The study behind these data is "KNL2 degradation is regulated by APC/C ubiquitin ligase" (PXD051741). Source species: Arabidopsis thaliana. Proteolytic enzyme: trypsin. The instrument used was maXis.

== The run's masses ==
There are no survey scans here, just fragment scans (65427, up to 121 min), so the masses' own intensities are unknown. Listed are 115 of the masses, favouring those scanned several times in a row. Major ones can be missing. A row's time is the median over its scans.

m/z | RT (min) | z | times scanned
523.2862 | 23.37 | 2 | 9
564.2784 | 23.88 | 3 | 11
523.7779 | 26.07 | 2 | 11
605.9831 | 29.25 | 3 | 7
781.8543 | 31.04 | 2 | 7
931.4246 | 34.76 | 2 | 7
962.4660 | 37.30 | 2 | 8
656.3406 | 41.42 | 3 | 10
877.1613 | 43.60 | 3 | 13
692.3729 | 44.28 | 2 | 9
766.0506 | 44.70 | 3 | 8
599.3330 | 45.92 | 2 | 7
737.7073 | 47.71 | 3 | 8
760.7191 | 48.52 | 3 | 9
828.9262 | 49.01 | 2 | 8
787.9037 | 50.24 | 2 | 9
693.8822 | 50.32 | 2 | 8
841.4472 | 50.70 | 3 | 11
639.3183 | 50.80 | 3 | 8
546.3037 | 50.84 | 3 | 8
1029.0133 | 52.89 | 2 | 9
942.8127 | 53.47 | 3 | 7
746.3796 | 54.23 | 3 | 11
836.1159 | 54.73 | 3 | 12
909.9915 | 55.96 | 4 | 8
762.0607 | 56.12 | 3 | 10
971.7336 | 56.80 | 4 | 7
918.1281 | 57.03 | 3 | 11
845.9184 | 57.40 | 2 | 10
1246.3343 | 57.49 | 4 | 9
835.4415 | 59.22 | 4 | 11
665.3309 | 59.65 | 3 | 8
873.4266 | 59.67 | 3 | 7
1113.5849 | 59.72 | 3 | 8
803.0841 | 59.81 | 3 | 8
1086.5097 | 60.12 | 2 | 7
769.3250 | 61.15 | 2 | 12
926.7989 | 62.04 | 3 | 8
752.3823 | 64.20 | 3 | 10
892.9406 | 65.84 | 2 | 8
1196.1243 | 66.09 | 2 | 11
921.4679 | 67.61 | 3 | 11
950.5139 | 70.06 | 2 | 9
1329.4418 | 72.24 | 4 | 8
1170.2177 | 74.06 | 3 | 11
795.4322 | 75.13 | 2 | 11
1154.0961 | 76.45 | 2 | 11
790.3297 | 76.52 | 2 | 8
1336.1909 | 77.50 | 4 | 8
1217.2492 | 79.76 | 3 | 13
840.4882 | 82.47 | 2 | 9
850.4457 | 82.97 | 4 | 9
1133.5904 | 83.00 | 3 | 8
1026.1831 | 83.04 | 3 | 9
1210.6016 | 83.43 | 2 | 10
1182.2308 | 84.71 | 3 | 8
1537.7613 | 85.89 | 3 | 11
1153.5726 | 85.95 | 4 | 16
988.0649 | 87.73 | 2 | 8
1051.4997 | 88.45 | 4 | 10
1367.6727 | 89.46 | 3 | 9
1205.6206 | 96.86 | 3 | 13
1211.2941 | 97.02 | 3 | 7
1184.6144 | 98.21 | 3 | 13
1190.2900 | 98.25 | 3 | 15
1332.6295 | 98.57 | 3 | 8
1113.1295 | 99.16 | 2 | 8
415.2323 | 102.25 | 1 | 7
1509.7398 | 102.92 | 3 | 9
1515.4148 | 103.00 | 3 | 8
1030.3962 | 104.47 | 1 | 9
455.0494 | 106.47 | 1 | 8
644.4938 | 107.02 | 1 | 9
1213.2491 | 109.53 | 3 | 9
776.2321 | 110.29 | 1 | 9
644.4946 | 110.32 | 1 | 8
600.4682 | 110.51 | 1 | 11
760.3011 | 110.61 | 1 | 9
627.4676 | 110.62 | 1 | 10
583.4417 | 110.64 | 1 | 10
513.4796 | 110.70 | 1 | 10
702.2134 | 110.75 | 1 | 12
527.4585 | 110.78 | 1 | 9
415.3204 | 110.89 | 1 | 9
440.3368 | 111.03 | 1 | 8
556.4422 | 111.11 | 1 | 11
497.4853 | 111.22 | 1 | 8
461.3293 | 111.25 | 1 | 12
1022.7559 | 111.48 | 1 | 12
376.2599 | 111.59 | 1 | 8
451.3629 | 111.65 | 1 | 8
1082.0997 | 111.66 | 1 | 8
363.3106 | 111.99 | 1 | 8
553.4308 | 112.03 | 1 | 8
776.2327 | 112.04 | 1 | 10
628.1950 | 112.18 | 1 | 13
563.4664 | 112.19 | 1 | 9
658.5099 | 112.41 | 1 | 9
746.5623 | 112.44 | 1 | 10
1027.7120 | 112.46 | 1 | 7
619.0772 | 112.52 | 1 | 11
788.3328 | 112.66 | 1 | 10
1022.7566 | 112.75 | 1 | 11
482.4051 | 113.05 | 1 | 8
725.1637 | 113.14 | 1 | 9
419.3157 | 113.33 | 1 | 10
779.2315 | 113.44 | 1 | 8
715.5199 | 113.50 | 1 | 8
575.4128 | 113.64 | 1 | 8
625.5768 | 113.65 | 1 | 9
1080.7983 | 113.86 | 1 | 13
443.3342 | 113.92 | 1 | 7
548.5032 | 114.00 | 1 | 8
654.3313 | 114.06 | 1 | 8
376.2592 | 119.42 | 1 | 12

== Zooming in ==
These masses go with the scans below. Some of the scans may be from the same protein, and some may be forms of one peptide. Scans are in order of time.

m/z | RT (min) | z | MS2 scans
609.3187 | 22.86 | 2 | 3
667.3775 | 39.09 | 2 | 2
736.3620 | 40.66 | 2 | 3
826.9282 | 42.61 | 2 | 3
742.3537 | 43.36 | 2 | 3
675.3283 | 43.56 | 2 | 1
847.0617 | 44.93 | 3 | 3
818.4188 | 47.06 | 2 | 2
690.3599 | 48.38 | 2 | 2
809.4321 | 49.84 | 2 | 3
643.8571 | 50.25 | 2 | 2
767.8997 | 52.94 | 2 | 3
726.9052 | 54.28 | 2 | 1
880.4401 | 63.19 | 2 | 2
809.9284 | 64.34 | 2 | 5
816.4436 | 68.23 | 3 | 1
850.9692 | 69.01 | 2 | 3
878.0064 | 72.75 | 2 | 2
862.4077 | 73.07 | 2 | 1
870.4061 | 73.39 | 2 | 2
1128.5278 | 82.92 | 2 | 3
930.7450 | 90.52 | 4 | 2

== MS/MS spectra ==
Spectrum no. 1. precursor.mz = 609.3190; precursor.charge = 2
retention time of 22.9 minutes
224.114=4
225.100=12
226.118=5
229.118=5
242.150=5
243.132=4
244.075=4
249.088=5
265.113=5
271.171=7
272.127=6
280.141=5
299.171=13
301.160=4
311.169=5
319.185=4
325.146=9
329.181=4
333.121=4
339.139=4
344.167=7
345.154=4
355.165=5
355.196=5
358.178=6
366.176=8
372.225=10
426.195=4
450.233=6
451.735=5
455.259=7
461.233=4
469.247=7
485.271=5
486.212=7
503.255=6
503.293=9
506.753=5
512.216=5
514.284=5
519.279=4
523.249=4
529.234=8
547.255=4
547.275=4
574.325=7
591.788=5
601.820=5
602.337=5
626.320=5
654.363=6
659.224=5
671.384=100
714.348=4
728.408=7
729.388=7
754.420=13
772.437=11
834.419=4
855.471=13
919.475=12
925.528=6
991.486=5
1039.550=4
Leading candidate: LGQM(ox)TPASQLR
Probability: 99%
From: DDB1- and CUL4-associated factor homolog 1 (DCAF1, Q9M086)
Ion assignments: 503.293 is y4, 574.325 is y5, 671.384 is y6, 772.437 is y7, 919.475 is y8, 299.171 is b3, 547.255 is b5, 654.363 is y6-17, 754.420 is y7-18, 855.471 is y8-64, 529.234 is b5-18, 271.171 is a3, 311.169 is SQL-18 internal, 329.181 is SQL internal, 333.121 is GQM(ox) internal

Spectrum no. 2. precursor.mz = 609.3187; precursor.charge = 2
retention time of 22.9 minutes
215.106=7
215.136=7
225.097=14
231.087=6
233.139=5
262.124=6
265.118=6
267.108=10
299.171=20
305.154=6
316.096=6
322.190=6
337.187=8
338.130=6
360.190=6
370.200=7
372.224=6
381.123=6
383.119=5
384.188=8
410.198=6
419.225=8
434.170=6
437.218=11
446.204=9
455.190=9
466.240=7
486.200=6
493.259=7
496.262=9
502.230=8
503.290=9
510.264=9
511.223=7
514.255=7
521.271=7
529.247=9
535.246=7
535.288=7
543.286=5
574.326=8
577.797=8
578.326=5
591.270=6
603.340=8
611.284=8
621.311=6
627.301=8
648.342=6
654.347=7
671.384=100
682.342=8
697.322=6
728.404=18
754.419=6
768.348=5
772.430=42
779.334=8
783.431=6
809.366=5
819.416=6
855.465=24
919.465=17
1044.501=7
The same precursor as scan 1 and at about the same time. Recurring here: scan 1's b3, y4, y5, y6, y7 and y8.
Leading candidate: LGQM(ox)TPASQLR
Probability: 99%
From: DDB1- and CUL4-associated factor homolog 1 (DCAF1, Q9M086)
Ion assignments: 503.290 is y4, 574.326 is y5, 671.384 is y6, 772.430 is y7, 919.465 is y8, 299.171 is b3, 446.204 is b4, 654.347 is y6-17, 754.419 is y7-18, 855.465 is y8-64, 529.247 is b5-18, 697.322 is b7-18, 384.188 is PASQ internal, 434.170 is GQM(ox)T internal

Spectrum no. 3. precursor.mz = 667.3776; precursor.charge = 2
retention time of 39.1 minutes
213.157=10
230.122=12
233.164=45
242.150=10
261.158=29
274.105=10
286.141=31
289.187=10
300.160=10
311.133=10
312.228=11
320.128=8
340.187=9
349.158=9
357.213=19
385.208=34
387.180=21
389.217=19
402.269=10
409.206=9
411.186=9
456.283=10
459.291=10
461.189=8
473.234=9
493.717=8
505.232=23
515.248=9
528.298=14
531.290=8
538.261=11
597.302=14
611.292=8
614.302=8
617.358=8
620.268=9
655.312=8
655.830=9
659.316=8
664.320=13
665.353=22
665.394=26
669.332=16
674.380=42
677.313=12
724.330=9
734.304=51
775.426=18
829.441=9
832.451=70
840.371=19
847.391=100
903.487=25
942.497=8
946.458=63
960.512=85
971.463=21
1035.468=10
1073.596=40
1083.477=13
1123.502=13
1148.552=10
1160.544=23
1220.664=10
Leading candidate: IFLGAGTGSAGLAAK
Probability: 99%
From: DDB1- and CUL4-associated factor homolog 1 (DCAF1, Q9M086)
Ion assignments: 289.187 is y3, 402.269 is y4, 459.291 is y5, 617.358 is y7, 674.380 is y8, 775.426 is y9, 832.451 is y10, 903.487 is y11, 960.512 is y12, 1073.596 is y13, 1220.664 is y14, 261.158 is b2, 942.497 is y12-18, 528.298 is y13-18^2, 233.164 is a2, 242.150 is LGA internal, 389.217 is FLGA internal
Apparently also in the isolation window: GIDVVLNDESNR (2+), giving 286.141 is b3, 385.208 is b4, 505.232 is y4, 734.304 is y6, 847.391 is y7, 946.458 is y8, 1160.544 is y10

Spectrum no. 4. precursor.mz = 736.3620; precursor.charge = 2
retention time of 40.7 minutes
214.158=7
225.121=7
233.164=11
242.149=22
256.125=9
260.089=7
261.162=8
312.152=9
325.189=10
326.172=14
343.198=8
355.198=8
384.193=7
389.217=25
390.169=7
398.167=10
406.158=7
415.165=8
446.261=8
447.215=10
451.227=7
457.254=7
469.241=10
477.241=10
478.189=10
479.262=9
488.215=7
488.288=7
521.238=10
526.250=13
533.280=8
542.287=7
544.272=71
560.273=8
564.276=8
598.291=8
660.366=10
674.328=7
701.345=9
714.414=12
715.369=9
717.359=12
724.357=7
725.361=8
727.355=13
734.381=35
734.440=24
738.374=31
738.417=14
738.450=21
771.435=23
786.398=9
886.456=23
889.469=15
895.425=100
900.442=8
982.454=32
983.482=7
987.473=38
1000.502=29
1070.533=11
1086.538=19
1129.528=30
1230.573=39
Leading candidate: QLTFSPSFSSQSR
Probability: 99%
From: DDB1- and CUL4-associated factor homolog 1 (DCAF1, Q9M086)
Ion assignments: 477.241 is y4, 564.276 is y5, 895.425 is y8, 982.454 is y9, 1129.528 is y10, 1230.573 is y11, 242.149 is b2, 343.198 is b3, 225.121 is b2-17, 325.189 is b3-18, 326.172 is b3-17, 560.273 is b5-17, 214.158 is a2, 727.355 is prec-18^2

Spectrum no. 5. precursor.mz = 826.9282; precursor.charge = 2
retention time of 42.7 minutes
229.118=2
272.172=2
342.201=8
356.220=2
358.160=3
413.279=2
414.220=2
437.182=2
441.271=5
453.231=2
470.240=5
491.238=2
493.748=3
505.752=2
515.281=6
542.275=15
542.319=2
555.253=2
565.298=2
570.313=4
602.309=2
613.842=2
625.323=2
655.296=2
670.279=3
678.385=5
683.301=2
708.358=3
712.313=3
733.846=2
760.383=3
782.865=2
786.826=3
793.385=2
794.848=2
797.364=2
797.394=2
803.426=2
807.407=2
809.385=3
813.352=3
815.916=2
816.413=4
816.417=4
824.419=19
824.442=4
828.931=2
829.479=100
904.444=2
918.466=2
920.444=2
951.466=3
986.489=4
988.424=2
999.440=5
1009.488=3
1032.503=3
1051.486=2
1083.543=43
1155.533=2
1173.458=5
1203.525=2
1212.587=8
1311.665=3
Leading candidate: LN(deam)LVEGSM(ox)TVSTTRK
Probability: 30%
From: KRR-R motif-containing protein 1 (AT9943_LOCUS18663, A0A7G2F802), if the peptide is right
Ion assignments: 1083.543 is y10, 542.275 is y10^2, 1212.587 is y11, 1311.665 is y12, 229.118 is b2, 342.201 is b3, 441.271 is b4, 570.313 is b5, 1009.488 is y9-17, 413.279 is a4, 542.319 is a5

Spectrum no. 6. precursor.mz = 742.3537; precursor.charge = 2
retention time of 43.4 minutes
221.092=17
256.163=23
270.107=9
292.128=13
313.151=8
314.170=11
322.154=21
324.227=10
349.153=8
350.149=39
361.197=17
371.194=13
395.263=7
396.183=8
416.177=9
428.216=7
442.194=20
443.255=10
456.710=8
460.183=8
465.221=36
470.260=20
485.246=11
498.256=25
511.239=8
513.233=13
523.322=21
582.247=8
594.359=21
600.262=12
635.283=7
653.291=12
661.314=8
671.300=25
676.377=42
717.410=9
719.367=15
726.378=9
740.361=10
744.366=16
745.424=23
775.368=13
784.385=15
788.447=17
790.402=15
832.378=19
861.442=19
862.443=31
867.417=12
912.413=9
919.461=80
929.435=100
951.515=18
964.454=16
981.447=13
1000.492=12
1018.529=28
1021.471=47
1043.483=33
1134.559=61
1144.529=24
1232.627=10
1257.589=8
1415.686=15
Leading candidate: YWLC(cam)AATENSIR
Probability: 90%
From: Small ribosomal subunit protein RACK1y (RACK1B, Q9C4Z6) (or a close relative)
Ion assignments: 719.367 is y6, 790.402 is y7, 861.442 is y8, 1021.471 is y9, 511.239 is y9^2, 1134.559 is y10, 350.149 is b2, 322.154 is a2

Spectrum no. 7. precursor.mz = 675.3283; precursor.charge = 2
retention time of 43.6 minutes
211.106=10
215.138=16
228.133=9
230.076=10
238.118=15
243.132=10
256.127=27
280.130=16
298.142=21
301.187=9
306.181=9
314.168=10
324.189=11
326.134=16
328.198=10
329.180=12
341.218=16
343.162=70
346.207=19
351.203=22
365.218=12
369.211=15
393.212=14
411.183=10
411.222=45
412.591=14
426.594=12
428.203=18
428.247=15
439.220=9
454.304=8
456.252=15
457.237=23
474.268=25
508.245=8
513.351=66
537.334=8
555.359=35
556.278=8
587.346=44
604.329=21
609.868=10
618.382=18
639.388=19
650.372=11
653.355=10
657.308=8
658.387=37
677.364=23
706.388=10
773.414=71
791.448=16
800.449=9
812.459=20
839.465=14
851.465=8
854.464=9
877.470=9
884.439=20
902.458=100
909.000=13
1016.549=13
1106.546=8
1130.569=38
Leading candidate: no peptide assigned

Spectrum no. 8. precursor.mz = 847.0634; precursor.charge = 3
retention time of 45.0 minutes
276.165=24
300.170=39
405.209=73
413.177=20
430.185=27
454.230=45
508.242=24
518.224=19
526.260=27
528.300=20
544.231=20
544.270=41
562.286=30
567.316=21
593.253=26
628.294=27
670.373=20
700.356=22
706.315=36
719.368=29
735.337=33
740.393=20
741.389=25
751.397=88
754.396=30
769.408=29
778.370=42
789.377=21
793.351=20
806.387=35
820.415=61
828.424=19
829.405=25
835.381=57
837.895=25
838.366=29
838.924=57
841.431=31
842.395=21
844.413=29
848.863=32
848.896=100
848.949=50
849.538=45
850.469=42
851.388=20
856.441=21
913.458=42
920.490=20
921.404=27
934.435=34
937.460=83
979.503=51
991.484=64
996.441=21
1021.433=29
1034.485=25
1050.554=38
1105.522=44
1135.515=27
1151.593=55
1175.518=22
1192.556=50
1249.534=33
Leading candidate: NSTFADGSGLQTPASALDANQSGSSR
Probability: 60%
From: DDB1- and CUL4-associated factor homolog 1 (DCAF1, Q9M086), if the peptide is right
Ion assignments: 735.337 is y7, 921.404 is y9, 1034.485 is y10, 1105.522 is y11, 1192.556 is y12, 1175.518 is y12-17

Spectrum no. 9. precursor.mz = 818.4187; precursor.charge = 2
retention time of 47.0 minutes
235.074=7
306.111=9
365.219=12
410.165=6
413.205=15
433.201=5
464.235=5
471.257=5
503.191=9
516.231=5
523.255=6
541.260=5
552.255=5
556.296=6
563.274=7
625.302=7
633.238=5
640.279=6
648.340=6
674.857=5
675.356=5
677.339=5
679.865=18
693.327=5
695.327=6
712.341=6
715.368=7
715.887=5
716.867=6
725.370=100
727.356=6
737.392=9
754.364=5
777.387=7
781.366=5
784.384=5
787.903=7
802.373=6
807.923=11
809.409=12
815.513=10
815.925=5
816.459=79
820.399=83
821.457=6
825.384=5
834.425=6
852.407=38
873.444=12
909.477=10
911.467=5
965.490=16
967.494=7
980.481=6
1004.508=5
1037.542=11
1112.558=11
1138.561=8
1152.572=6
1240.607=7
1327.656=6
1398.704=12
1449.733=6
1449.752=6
Leading candidate: SVPSLDQTAITFNSR
Probability: 90%
From: DDB1- and CUL4-associated factor homolog 1 (DCAF1, Q9M086)
Ion assignments: 523.255 is y4, 737.392 is y6, 909.477 is y8, 1037.542 is y9, 1152.572 is y10, 1449.733 is y13, 725.370 is y13^2, 727.356 is b7, 716.867 is y13-17^2, 809.409 is prec-18^2, 413.205 is PSLD internal, 541.260 is PSLDQ internal

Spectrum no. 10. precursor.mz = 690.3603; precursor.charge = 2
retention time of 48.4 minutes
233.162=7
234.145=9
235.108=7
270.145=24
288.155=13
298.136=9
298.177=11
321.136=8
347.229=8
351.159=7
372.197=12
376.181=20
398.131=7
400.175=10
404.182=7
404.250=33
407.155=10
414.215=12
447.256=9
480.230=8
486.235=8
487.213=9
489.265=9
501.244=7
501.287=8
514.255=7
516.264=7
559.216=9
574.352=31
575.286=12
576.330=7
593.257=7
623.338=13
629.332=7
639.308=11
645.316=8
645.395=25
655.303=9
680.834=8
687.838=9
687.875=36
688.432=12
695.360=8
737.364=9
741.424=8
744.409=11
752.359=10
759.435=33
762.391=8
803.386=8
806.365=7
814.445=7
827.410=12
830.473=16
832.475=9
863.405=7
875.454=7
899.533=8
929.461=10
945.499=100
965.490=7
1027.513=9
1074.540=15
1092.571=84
Leading candidate: SSIFDANAGIGLSK
Probability: 99%
From: Glyceraldehyde-3-phosphate dehydrogenase GAPCP1, chloroplastic (GAPCP1, Q9SAJ6) (or a close relative)
Ion assignments: 234.145 is y2, 347.229 is y3, 404.250 is y4, 574.352 is y6, 645.395 is y7, 759.435 is y8, 830.473 is y9, 945.499 is y10, 1092.571 is y11, 288.155 is b3, 806.365 is b8, 741.424 is y8-18, 270.145 is b3-18

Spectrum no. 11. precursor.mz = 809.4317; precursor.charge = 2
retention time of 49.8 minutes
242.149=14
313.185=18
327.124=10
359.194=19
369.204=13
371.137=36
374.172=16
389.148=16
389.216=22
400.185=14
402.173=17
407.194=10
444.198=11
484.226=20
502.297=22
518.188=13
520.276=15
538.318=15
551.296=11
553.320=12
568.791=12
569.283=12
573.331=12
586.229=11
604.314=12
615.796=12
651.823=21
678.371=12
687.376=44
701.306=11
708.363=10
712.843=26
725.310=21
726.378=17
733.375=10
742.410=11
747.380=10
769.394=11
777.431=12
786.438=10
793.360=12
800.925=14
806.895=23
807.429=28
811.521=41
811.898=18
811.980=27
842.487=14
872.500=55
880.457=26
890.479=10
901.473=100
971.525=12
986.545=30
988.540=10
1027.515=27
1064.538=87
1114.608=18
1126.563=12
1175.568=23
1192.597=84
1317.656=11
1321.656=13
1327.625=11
Leading candidate: IALQQYDVNAIVDR
Probability: 99%
From: Beta-adaptin-like protein A (BETAA-AD, Q9LDK9)
Ion assignments: 389.216 is y3, 502.297 is y4, 573.331 is y5, 687.376 is y6, 786.438 is y7, 901.473 is y8, 1064.538 is y9, 1192.597 is y10, 1175.568 is y10-17, 651.823 is y11-18^2, 708.363 is y12-18^2, 1027.515 is b9-18, 800.925 is prec-17^2, 313.185 is ALQ internal, 400.185 is DVNA internal

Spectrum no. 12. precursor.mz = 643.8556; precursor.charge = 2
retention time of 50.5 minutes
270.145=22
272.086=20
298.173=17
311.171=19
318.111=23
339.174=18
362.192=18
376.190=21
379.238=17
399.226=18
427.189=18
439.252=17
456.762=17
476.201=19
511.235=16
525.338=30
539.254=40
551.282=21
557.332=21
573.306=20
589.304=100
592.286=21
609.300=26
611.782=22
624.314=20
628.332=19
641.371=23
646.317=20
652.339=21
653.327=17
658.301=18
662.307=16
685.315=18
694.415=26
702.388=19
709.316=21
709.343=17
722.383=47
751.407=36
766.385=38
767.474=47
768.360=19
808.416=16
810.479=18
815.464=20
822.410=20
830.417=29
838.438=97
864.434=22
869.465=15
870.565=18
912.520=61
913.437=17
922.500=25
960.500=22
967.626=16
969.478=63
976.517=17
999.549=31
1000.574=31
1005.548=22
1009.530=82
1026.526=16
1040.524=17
Leading candidate: STVSPLLPDVMK
Probability: 85%
From: DDB1- and CUL4-associated factor homolog 1 (DCAF1, Q9M086)
Ion assignments: 589.304 is y5, 702.388 is y6, 815.464 is y7, 912.520 is y8, 456.762 is y8^2, 999.549 is y9, 399.226 is y7-18^2, 270.145 is b3-18
Apparently also in the isolation window: YLSTVLFDATR (2+), giving 609.300 is y5, 722.383 is y6, 922.500 is y8, 1009.530 is y9

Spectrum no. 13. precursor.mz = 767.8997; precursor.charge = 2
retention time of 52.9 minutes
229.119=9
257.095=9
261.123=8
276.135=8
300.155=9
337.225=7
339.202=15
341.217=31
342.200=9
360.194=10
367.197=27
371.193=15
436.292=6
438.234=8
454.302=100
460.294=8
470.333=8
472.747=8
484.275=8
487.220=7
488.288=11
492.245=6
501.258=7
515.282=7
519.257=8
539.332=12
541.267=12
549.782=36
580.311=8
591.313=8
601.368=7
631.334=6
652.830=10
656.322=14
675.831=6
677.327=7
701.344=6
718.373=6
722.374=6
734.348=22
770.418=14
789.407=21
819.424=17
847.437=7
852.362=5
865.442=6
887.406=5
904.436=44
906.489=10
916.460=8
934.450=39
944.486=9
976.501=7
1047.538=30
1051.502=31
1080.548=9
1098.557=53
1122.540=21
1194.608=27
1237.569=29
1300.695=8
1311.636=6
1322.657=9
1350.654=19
Leading candidate: AILDAFDAQDSLQK
Probability: 90%
From: DDB1- and CUL4-associated factor homolog 1 (DCAF1, Q9M086)
Ion assignments: 718.373 is y6, 789.407 is y7, 904.436 is y8, 1051.502 is y9, 1122.540 is y10, 1237.569 is y11, 1350.654 is y12, 675.831 is y12^2, 484.275 is b5, 701.344 is y6-17, 887.406 is y8-17, 300.155 is LDA internal, 342.200 is ILD internal

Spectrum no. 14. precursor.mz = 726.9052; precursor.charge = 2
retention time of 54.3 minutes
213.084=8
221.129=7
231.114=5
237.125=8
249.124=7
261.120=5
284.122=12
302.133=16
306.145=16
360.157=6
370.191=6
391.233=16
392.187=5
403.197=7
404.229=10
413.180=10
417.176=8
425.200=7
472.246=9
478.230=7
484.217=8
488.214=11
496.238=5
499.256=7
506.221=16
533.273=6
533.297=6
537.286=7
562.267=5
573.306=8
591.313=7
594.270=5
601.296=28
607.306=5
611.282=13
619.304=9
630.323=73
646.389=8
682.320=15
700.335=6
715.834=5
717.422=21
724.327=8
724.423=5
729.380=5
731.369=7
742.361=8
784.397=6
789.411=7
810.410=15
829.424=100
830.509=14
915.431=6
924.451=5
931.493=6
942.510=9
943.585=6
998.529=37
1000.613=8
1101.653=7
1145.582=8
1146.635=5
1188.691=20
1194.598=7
Leading candidate: TYSTGLLALSLASR
Probability: 90%
From: DDB1- and CUL4-associated factor homolog 1 (DCAF1, Q9M086)
Ion assignments: 533.297 is y5, 646.389 is y6, 717.422 is y7, 830.509 is y8, 943.585 is y9, 1000.613 is y10, 1101.653 is y11, 1188.691 is y12, 789.411 is b8-18, 237.125 is a2

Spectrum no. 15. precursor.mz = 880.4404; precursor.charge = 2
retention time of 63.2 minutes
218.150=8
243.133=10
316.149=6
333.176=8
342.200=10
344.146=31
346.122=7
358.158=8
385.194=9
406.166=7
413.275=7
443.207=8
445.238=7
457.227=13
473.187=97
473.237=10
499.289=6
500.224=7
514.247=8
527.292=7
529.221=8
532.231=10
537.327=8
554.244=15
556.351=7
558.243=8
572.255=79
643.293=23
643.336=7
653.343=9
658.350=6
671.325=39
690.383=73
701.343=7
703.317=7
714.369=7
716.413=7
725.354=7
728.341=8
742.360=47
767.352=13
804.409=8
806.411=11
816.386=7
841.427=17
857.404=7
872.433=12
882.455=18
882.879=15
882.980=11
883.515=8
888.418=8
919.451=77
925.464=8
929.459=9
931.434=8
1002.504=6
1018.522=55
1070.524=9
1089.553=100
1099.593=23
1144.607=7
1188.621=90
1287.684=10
Leading candidate: DDIEVVAVNDPFIDAK
Probability: 99%
From: Glyceraldehyde-3-phosphate dehydrogenase GAPCP1, chloroplastic (GAPCP1, Q9SAJ6) (or a close relative)
Ion assignments: 218.150 is y2, 333.176 is y3, 690.383 is y6, 919.451 is y8, 1018.522 is y9, 1089.553 is y10, 1188.621 is y11, 1287.684 is y12, 344.146 is b3, 473.187 is b4, 572.255 is b5, 671.325 is b6, 742.360 is b7, 841.427 is b8, 554.244 is b5-18, 316.149 is a3, 714.369 is a7, 243.133 is IE internal, 342.200 is IEV internal, 358.158 is DIE internal, 457.227 is DIEV internal, 473.237 is DPFI internal

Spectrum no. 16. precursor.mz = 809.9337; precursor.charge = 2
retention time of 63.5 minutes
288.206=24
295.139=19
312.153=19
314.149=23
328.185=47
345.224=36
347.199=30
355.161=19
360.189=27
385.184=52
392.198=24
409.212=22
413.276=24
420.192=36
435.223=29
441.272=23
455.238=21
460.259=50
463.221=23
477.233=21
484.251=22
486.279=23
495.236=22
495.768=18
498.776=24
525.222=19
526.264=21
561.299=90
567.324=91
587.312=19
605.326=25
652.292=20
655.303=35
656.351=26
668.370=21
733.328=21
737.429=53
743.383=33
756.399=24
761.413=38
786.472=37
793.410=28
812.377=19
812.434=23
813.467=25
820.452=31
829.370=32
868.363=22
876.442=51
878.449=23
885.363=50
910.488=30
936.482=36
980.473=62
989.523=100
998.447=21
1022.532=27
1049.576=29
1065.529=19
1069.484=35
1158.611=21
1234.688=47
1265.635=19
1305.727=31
Leading candidate: VLDLIEHMALVAASH
Probability: 99%
From: Glyceraldehyde-3-phosphate dehydrogenase GAPCP1, chloroplastic (GAPCP1, Q9SAJ6)
Ion assignments: 314.149 is y3, 385.184 is y4, 484.251 is y5, 668.370 is y7, 936.482 is y9, 1065.529 is y10, 328.185 is b3, 441.272 is b4, 820.452 is b7, 1022.532 is b9, 1234.688 is b11, 1305.727 is b12, 413.276 is a4

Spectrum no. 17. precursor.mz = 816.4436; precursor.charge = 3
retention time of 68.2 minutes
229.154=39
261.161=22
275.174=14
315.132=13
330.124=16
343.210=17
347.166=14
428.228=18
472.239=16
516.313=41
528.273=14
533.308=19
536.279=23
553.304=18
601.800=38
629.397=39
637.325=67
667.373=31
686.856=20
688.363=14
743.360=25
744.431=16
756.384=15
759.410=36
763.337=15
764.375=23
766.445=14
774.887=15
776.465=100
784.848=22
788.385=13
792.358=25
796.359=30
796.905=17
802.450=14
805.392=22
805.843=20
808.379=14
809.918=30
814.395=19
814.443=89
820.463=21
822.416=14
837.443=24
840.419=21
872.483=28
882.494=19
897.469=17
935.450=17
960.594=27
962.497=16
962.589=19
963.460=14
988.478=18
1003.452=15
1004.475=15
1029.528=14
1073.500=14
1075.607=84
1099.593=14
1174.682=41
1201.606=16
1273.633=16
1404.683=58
Leading candidate: AAYKPLDISNEAVDAIFLQLQK
Probability: 90%
From: DDB1- and CUL4-associated factor homolog 1 (DCAF1, Q9M086)
Ion assignments: 275.174 is y2, 516.313 is y4, 629.397 is y5, 776.465 is y6, 960.594 is y8, 1075.607 is y9, 1174.682 is y10, 759.410 is b7, 872.483 is b8, 601.800 is b11^2, 1273.633 is b12, 637.325 is b12^2, 686.856 is b13^2, 428.228 is b8-17^2, 528.273 is b10-18^2, 315.132 is NEA internal

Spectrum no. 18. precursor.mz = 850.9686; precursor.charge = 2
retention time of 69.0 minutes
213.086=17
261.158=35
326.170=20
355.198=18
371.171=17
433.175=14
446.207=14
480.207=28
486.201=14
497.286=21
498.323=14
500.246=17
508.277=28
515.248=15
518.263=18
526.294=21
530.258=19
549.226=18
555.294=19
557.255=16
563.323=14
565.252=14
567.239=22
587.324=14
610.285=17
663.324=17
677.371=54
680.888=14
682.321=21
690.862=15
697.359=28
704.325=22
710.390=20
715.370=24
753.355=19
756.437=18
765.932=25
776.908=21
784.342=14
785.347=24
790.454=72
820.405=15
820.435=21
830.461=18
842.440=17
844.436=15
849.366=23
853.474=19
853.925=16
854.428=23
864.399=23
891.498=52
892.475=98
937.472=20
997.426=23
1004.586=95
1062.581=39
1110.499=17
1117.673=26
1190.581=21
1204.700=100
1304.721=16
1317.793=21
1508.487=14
Leading candidate: GNPDLSLLTINFLQR
Probability: 99%
From: Beta-adaptin-like protein A (BETAA-AD, Q9LDK9)
Ion assignments: 563.323 is y4, 677.371 is y5, 790.454 is y6, 891.498 is y7, 1004.586 is y8, 1117.673 is y9, 1204.700 is y10, 1317.793 is y11, 697.359 is b7, 756.437 is y13-18^2, 480.207 is b5-17, 567.239 is b6-17, 326.170 is PDL internal

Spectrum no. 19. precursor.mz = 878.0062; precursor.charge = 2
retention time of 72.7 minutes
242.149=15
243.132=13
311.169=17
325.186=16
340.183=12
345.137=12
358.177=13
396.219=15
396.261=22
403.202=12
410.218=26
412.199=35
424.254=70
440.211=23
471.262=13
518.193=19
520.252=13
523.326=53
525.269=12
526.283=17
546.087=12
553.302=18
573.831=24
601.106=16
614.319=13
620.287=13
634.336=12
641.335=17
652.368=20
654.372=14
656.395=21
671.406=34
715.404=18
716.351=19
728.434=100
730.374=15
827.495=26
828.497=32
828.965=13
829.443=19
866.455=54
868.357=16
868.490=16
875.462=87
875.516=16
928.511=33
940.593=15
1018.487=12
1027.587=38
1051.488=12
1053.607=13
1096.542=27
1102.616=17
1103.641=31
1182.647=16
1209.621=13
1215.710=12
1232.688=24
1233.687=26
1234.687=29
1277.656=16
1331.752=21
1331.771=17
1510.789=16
Leading candidate: VPNLVEYLVGPLGSGLK
Probability: 99%
From: Beta-adaptin-like protein A (BETAA-AD, Q9LDK9)
Ion assignments: 671.406 is y7, 728.434 is y8, 827.495 is y9, 940.593 is y10, 1103.641 is y11, 1232.688 is y12, 1331.752 is y13, 311.169 is b3, 424.254 is b4, 523.326 is b5, 652.368 is b6, 928.511 is b8, 1027.587 is b9, 654.372 is y7-17, 396.261 is a4, 325.186 is PNL internal, 1233.687 is y12+i, 1234.687 is y12+2i

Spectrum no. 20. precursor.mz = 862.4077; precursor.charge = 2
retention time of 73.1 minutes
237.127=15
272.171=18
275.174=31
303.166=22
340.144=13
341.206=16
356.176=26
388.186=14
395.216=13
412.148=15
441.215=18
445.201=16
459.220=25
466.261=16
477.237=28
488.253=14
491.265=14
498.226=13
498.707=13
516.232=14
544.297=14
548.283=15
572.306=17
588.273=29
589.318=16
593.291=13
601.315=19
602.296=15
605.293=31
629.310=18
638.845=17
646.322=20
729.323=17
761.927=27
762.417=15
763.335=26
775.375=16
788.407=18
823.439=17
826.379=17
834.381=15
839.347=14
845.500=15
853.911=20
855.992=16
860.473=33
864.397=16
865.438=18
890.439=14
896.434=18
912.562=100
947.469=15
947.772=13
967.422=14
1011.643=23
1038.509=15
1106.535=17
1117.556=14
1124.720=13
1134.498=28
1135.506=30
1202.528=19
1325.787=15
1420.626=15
Leading candidate: (+26)-IYSSLWNADDWATR
Probability: 20%
Other possibilities: (+26)-LYSSLWNADDWATR, probability 20%
From: Xyloglucan endotransglucosylase/hydrolase protein 4 (XTH4, Q39099) (or a close relative), if the peptide is right
Ion assignments for the leading candidate: 763.335 is y6, 834.381 is y7, 1134.498 is y9, 303.166 is b2, 477.237 is b4, 890.439 is b7, 459.220 is b4-18, 572.306 is b5-18, 275.174 is a2, 853.911 is prec-17^2, 1135.506 is y9+i

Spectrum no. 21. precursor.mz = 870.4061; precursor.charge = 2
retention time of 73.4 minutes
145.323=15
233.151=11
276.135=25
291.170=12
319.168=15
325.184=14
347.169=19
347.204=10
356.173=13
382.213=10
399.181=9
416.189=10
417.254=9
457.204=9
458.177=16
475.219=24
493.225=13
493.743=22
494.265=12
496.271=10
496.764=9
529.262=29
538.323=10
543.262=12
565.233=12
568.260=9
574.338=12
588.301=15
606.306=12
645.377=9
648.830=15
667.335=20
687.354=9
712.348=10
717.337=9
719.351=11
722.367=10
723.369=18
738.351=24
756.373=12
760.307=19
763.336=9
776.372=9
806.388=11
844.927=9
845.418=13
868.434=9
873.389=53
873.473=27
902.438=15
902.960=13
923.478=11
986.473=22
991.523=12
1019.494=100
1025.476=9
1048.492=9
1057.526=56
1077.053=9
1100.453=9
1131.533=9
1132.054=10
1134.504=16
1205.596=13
Leading candidate: (ac)-IYSSLWNADDWATR
Probability: 20%
Other possibilities: (ac)-LYSSLWNADDWATR, probability 20%
From: Xyloglucan endotransglucosylase/hydrolase protein 4 (XTH4, Q39099) (or a close relative), if the peptide is right
Ion assignments for the leading candidate: 347.204 is y3, 763.336 is y6, 1134.504 is y9, 319.168 is b2, 493.225 is b4, 606.306 is b5, 475.219 is b4-18, 588.301 is b5-18, 291.170 is a2

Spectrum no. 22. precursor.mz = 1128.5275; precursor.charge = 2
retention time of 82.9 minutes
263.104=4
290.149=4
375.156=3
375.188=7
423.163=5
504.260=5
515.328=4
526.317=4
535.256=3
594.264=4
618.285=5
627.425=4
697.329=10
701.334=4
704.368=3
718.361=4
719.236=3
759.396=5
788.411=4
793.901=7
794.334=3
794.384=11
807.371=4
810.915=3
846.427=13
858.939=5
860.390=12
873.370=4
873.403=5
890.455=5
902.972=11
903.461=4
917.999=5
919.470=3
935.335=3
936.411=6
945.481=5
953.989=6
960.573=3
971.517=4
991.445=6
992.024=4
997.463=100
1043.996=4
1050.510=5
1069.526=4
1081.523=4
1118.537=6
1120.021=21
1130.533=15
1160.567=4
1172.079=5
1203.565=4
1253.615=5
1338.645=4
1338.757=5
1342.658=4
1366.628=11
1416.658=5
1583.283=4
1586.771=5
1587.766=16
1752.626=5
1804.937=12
Leading candidate: YVPSDSNDIFDIMNLLEDR
Probability: 90%
From: Beta-adaptin-like protein A (BETAA-AD, Q9LDK9)
Ion assignments: 290.149 is y2, 759.396 is y6, 890.455 is y7, 1118.537 is y9, 997.463 is y17^2, 991.445 is b9, 1366.628 is b12, 873.403 is y7-17, 1120.021 is prec-17^2

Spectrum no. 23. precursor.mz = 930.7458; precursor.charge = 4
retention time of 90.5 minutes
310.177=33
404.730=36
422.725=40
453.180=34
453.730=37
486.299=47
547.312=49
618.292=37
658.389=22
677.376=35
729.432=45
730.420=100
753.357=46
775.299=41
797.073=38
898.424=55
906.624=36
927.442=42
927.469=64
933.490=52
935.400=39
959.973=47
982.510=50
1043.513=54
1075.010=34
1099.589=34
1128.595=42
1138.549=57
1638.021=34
Leading candidate: WQAELAQVALELIGIVTNSGHATTLTASDAATPTLR
Probability: 60%
From: DDB1- and CUL4-associated factor homolog 1 (DCAF1, Q9M086), if the peptide is right
Ion assignments: 486.299 is y4, 658.389 is y6, 729.432 is y7, 422.725 is y8^2, 1099.589 is y22^2

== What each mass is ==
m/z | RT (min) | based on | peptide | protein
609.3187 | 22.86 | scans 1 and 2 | LGQM(ox)TPASQLR | DCAF1
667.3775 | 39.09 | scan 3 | IFLGAGTGSAGLAAK | DCAF1
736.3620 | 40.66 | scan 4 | QLTFSPSFSSQSR | DCAF1
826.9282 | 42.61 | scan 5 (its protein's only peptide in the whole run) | LN(deam)LVEGSM(ox)TVSTTRK (only a guess) | KRR-R motif-containing protein 1 (A0A7G2F802), if the peptide is right (rests on one peptide)
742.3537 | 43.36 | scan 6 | YWLC(cam)AATENSIR | RACK1B (or a close relative)
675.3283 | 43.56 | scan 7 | unknown | -
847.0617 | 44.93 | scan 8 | NSTFADGSGLQTPASALDANQSGSSR (uncertain) | DCAF1, if the peptide is right
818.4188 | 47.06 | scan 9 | SVPSLDQTAITFNSR | DCAF1
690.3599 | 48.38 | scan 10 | SSIFDANAGIGLSK | GAPCP1 (or a close relative)
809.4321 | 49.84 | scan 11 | IALQQYDVNAIVDR | BETAA-AD
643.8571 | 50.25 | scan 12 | STVSPLLPDVMK | DCAF1
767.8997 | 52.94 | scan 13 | AILDAFDAQDSLQK | DCAF1
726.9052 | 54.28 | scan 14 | TYSTGLLALSLASR | DCAF1
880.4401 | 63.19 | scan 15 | DDIEVVAVNDPFIDAK | GAPCP1 (or a close relative)
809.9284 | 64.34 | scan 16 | VLDLIEHMALVAASH | GAPCP1
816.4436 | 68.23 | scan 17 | AAYKPLDISNEAVDAIFLQLQK | DCAF1
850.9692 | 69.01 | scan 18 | GNPDLSLLTINFLQR | BETAA-AD
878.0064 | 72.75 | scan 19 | VPNLVEYLVGPLGSGLK | BETAA-AD
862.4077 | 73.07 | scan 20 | (+26)-IYSSLWNADDWATR (only a guess) | XTH4 (or a close relative), if the peptide is right
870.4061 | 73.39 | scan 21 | (ac)-IYSSLWNADDWATR (only a guess) | XTH4 (or a close relative), if the peptide is right
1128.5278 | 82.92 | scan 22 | YVPSDSNDIFDIMNLLEDR | BETAA-AD
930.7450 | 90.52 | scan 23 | WQAELAQVALELIGIVTNSGHATTLTASDAATPTLR (uncertain) | DCAF1, if the peptide is right

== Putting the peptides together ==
- Scans 1, 2, 3, 4, 9, 12, 13, 14 and 17: 8 peptides of DDB1- and CUL4-associated factor homolog 1 (DCAF1, Q9M086). These scans cover residues 192-205, 551-562, 658-671, 746-767, 933-947, 1237-1249, 1355-1365 and 1667-1681 of its 1883 residues. Scans 8 and 23 may belong here too.
- Scans 10, 15 and 16: 3 peptides of Glyceraldehyde-3-phosphate dehydrogenase GAPCP1, chloroplastic (GAPCP1, Q9SAJ6). These scans cover residues 109-124, 376-389 and 408-422 of its 422 residues. 2 of the peptides could also come from a close relative.
- Scans 11, 18, 19 and 22: 4 peptides of Beta-adaptin-like protein A (BETAA-AD, Q9LDK9). These scans cover residues 93-107, 129-145, 251-269 and 400-413 of its 841 residues.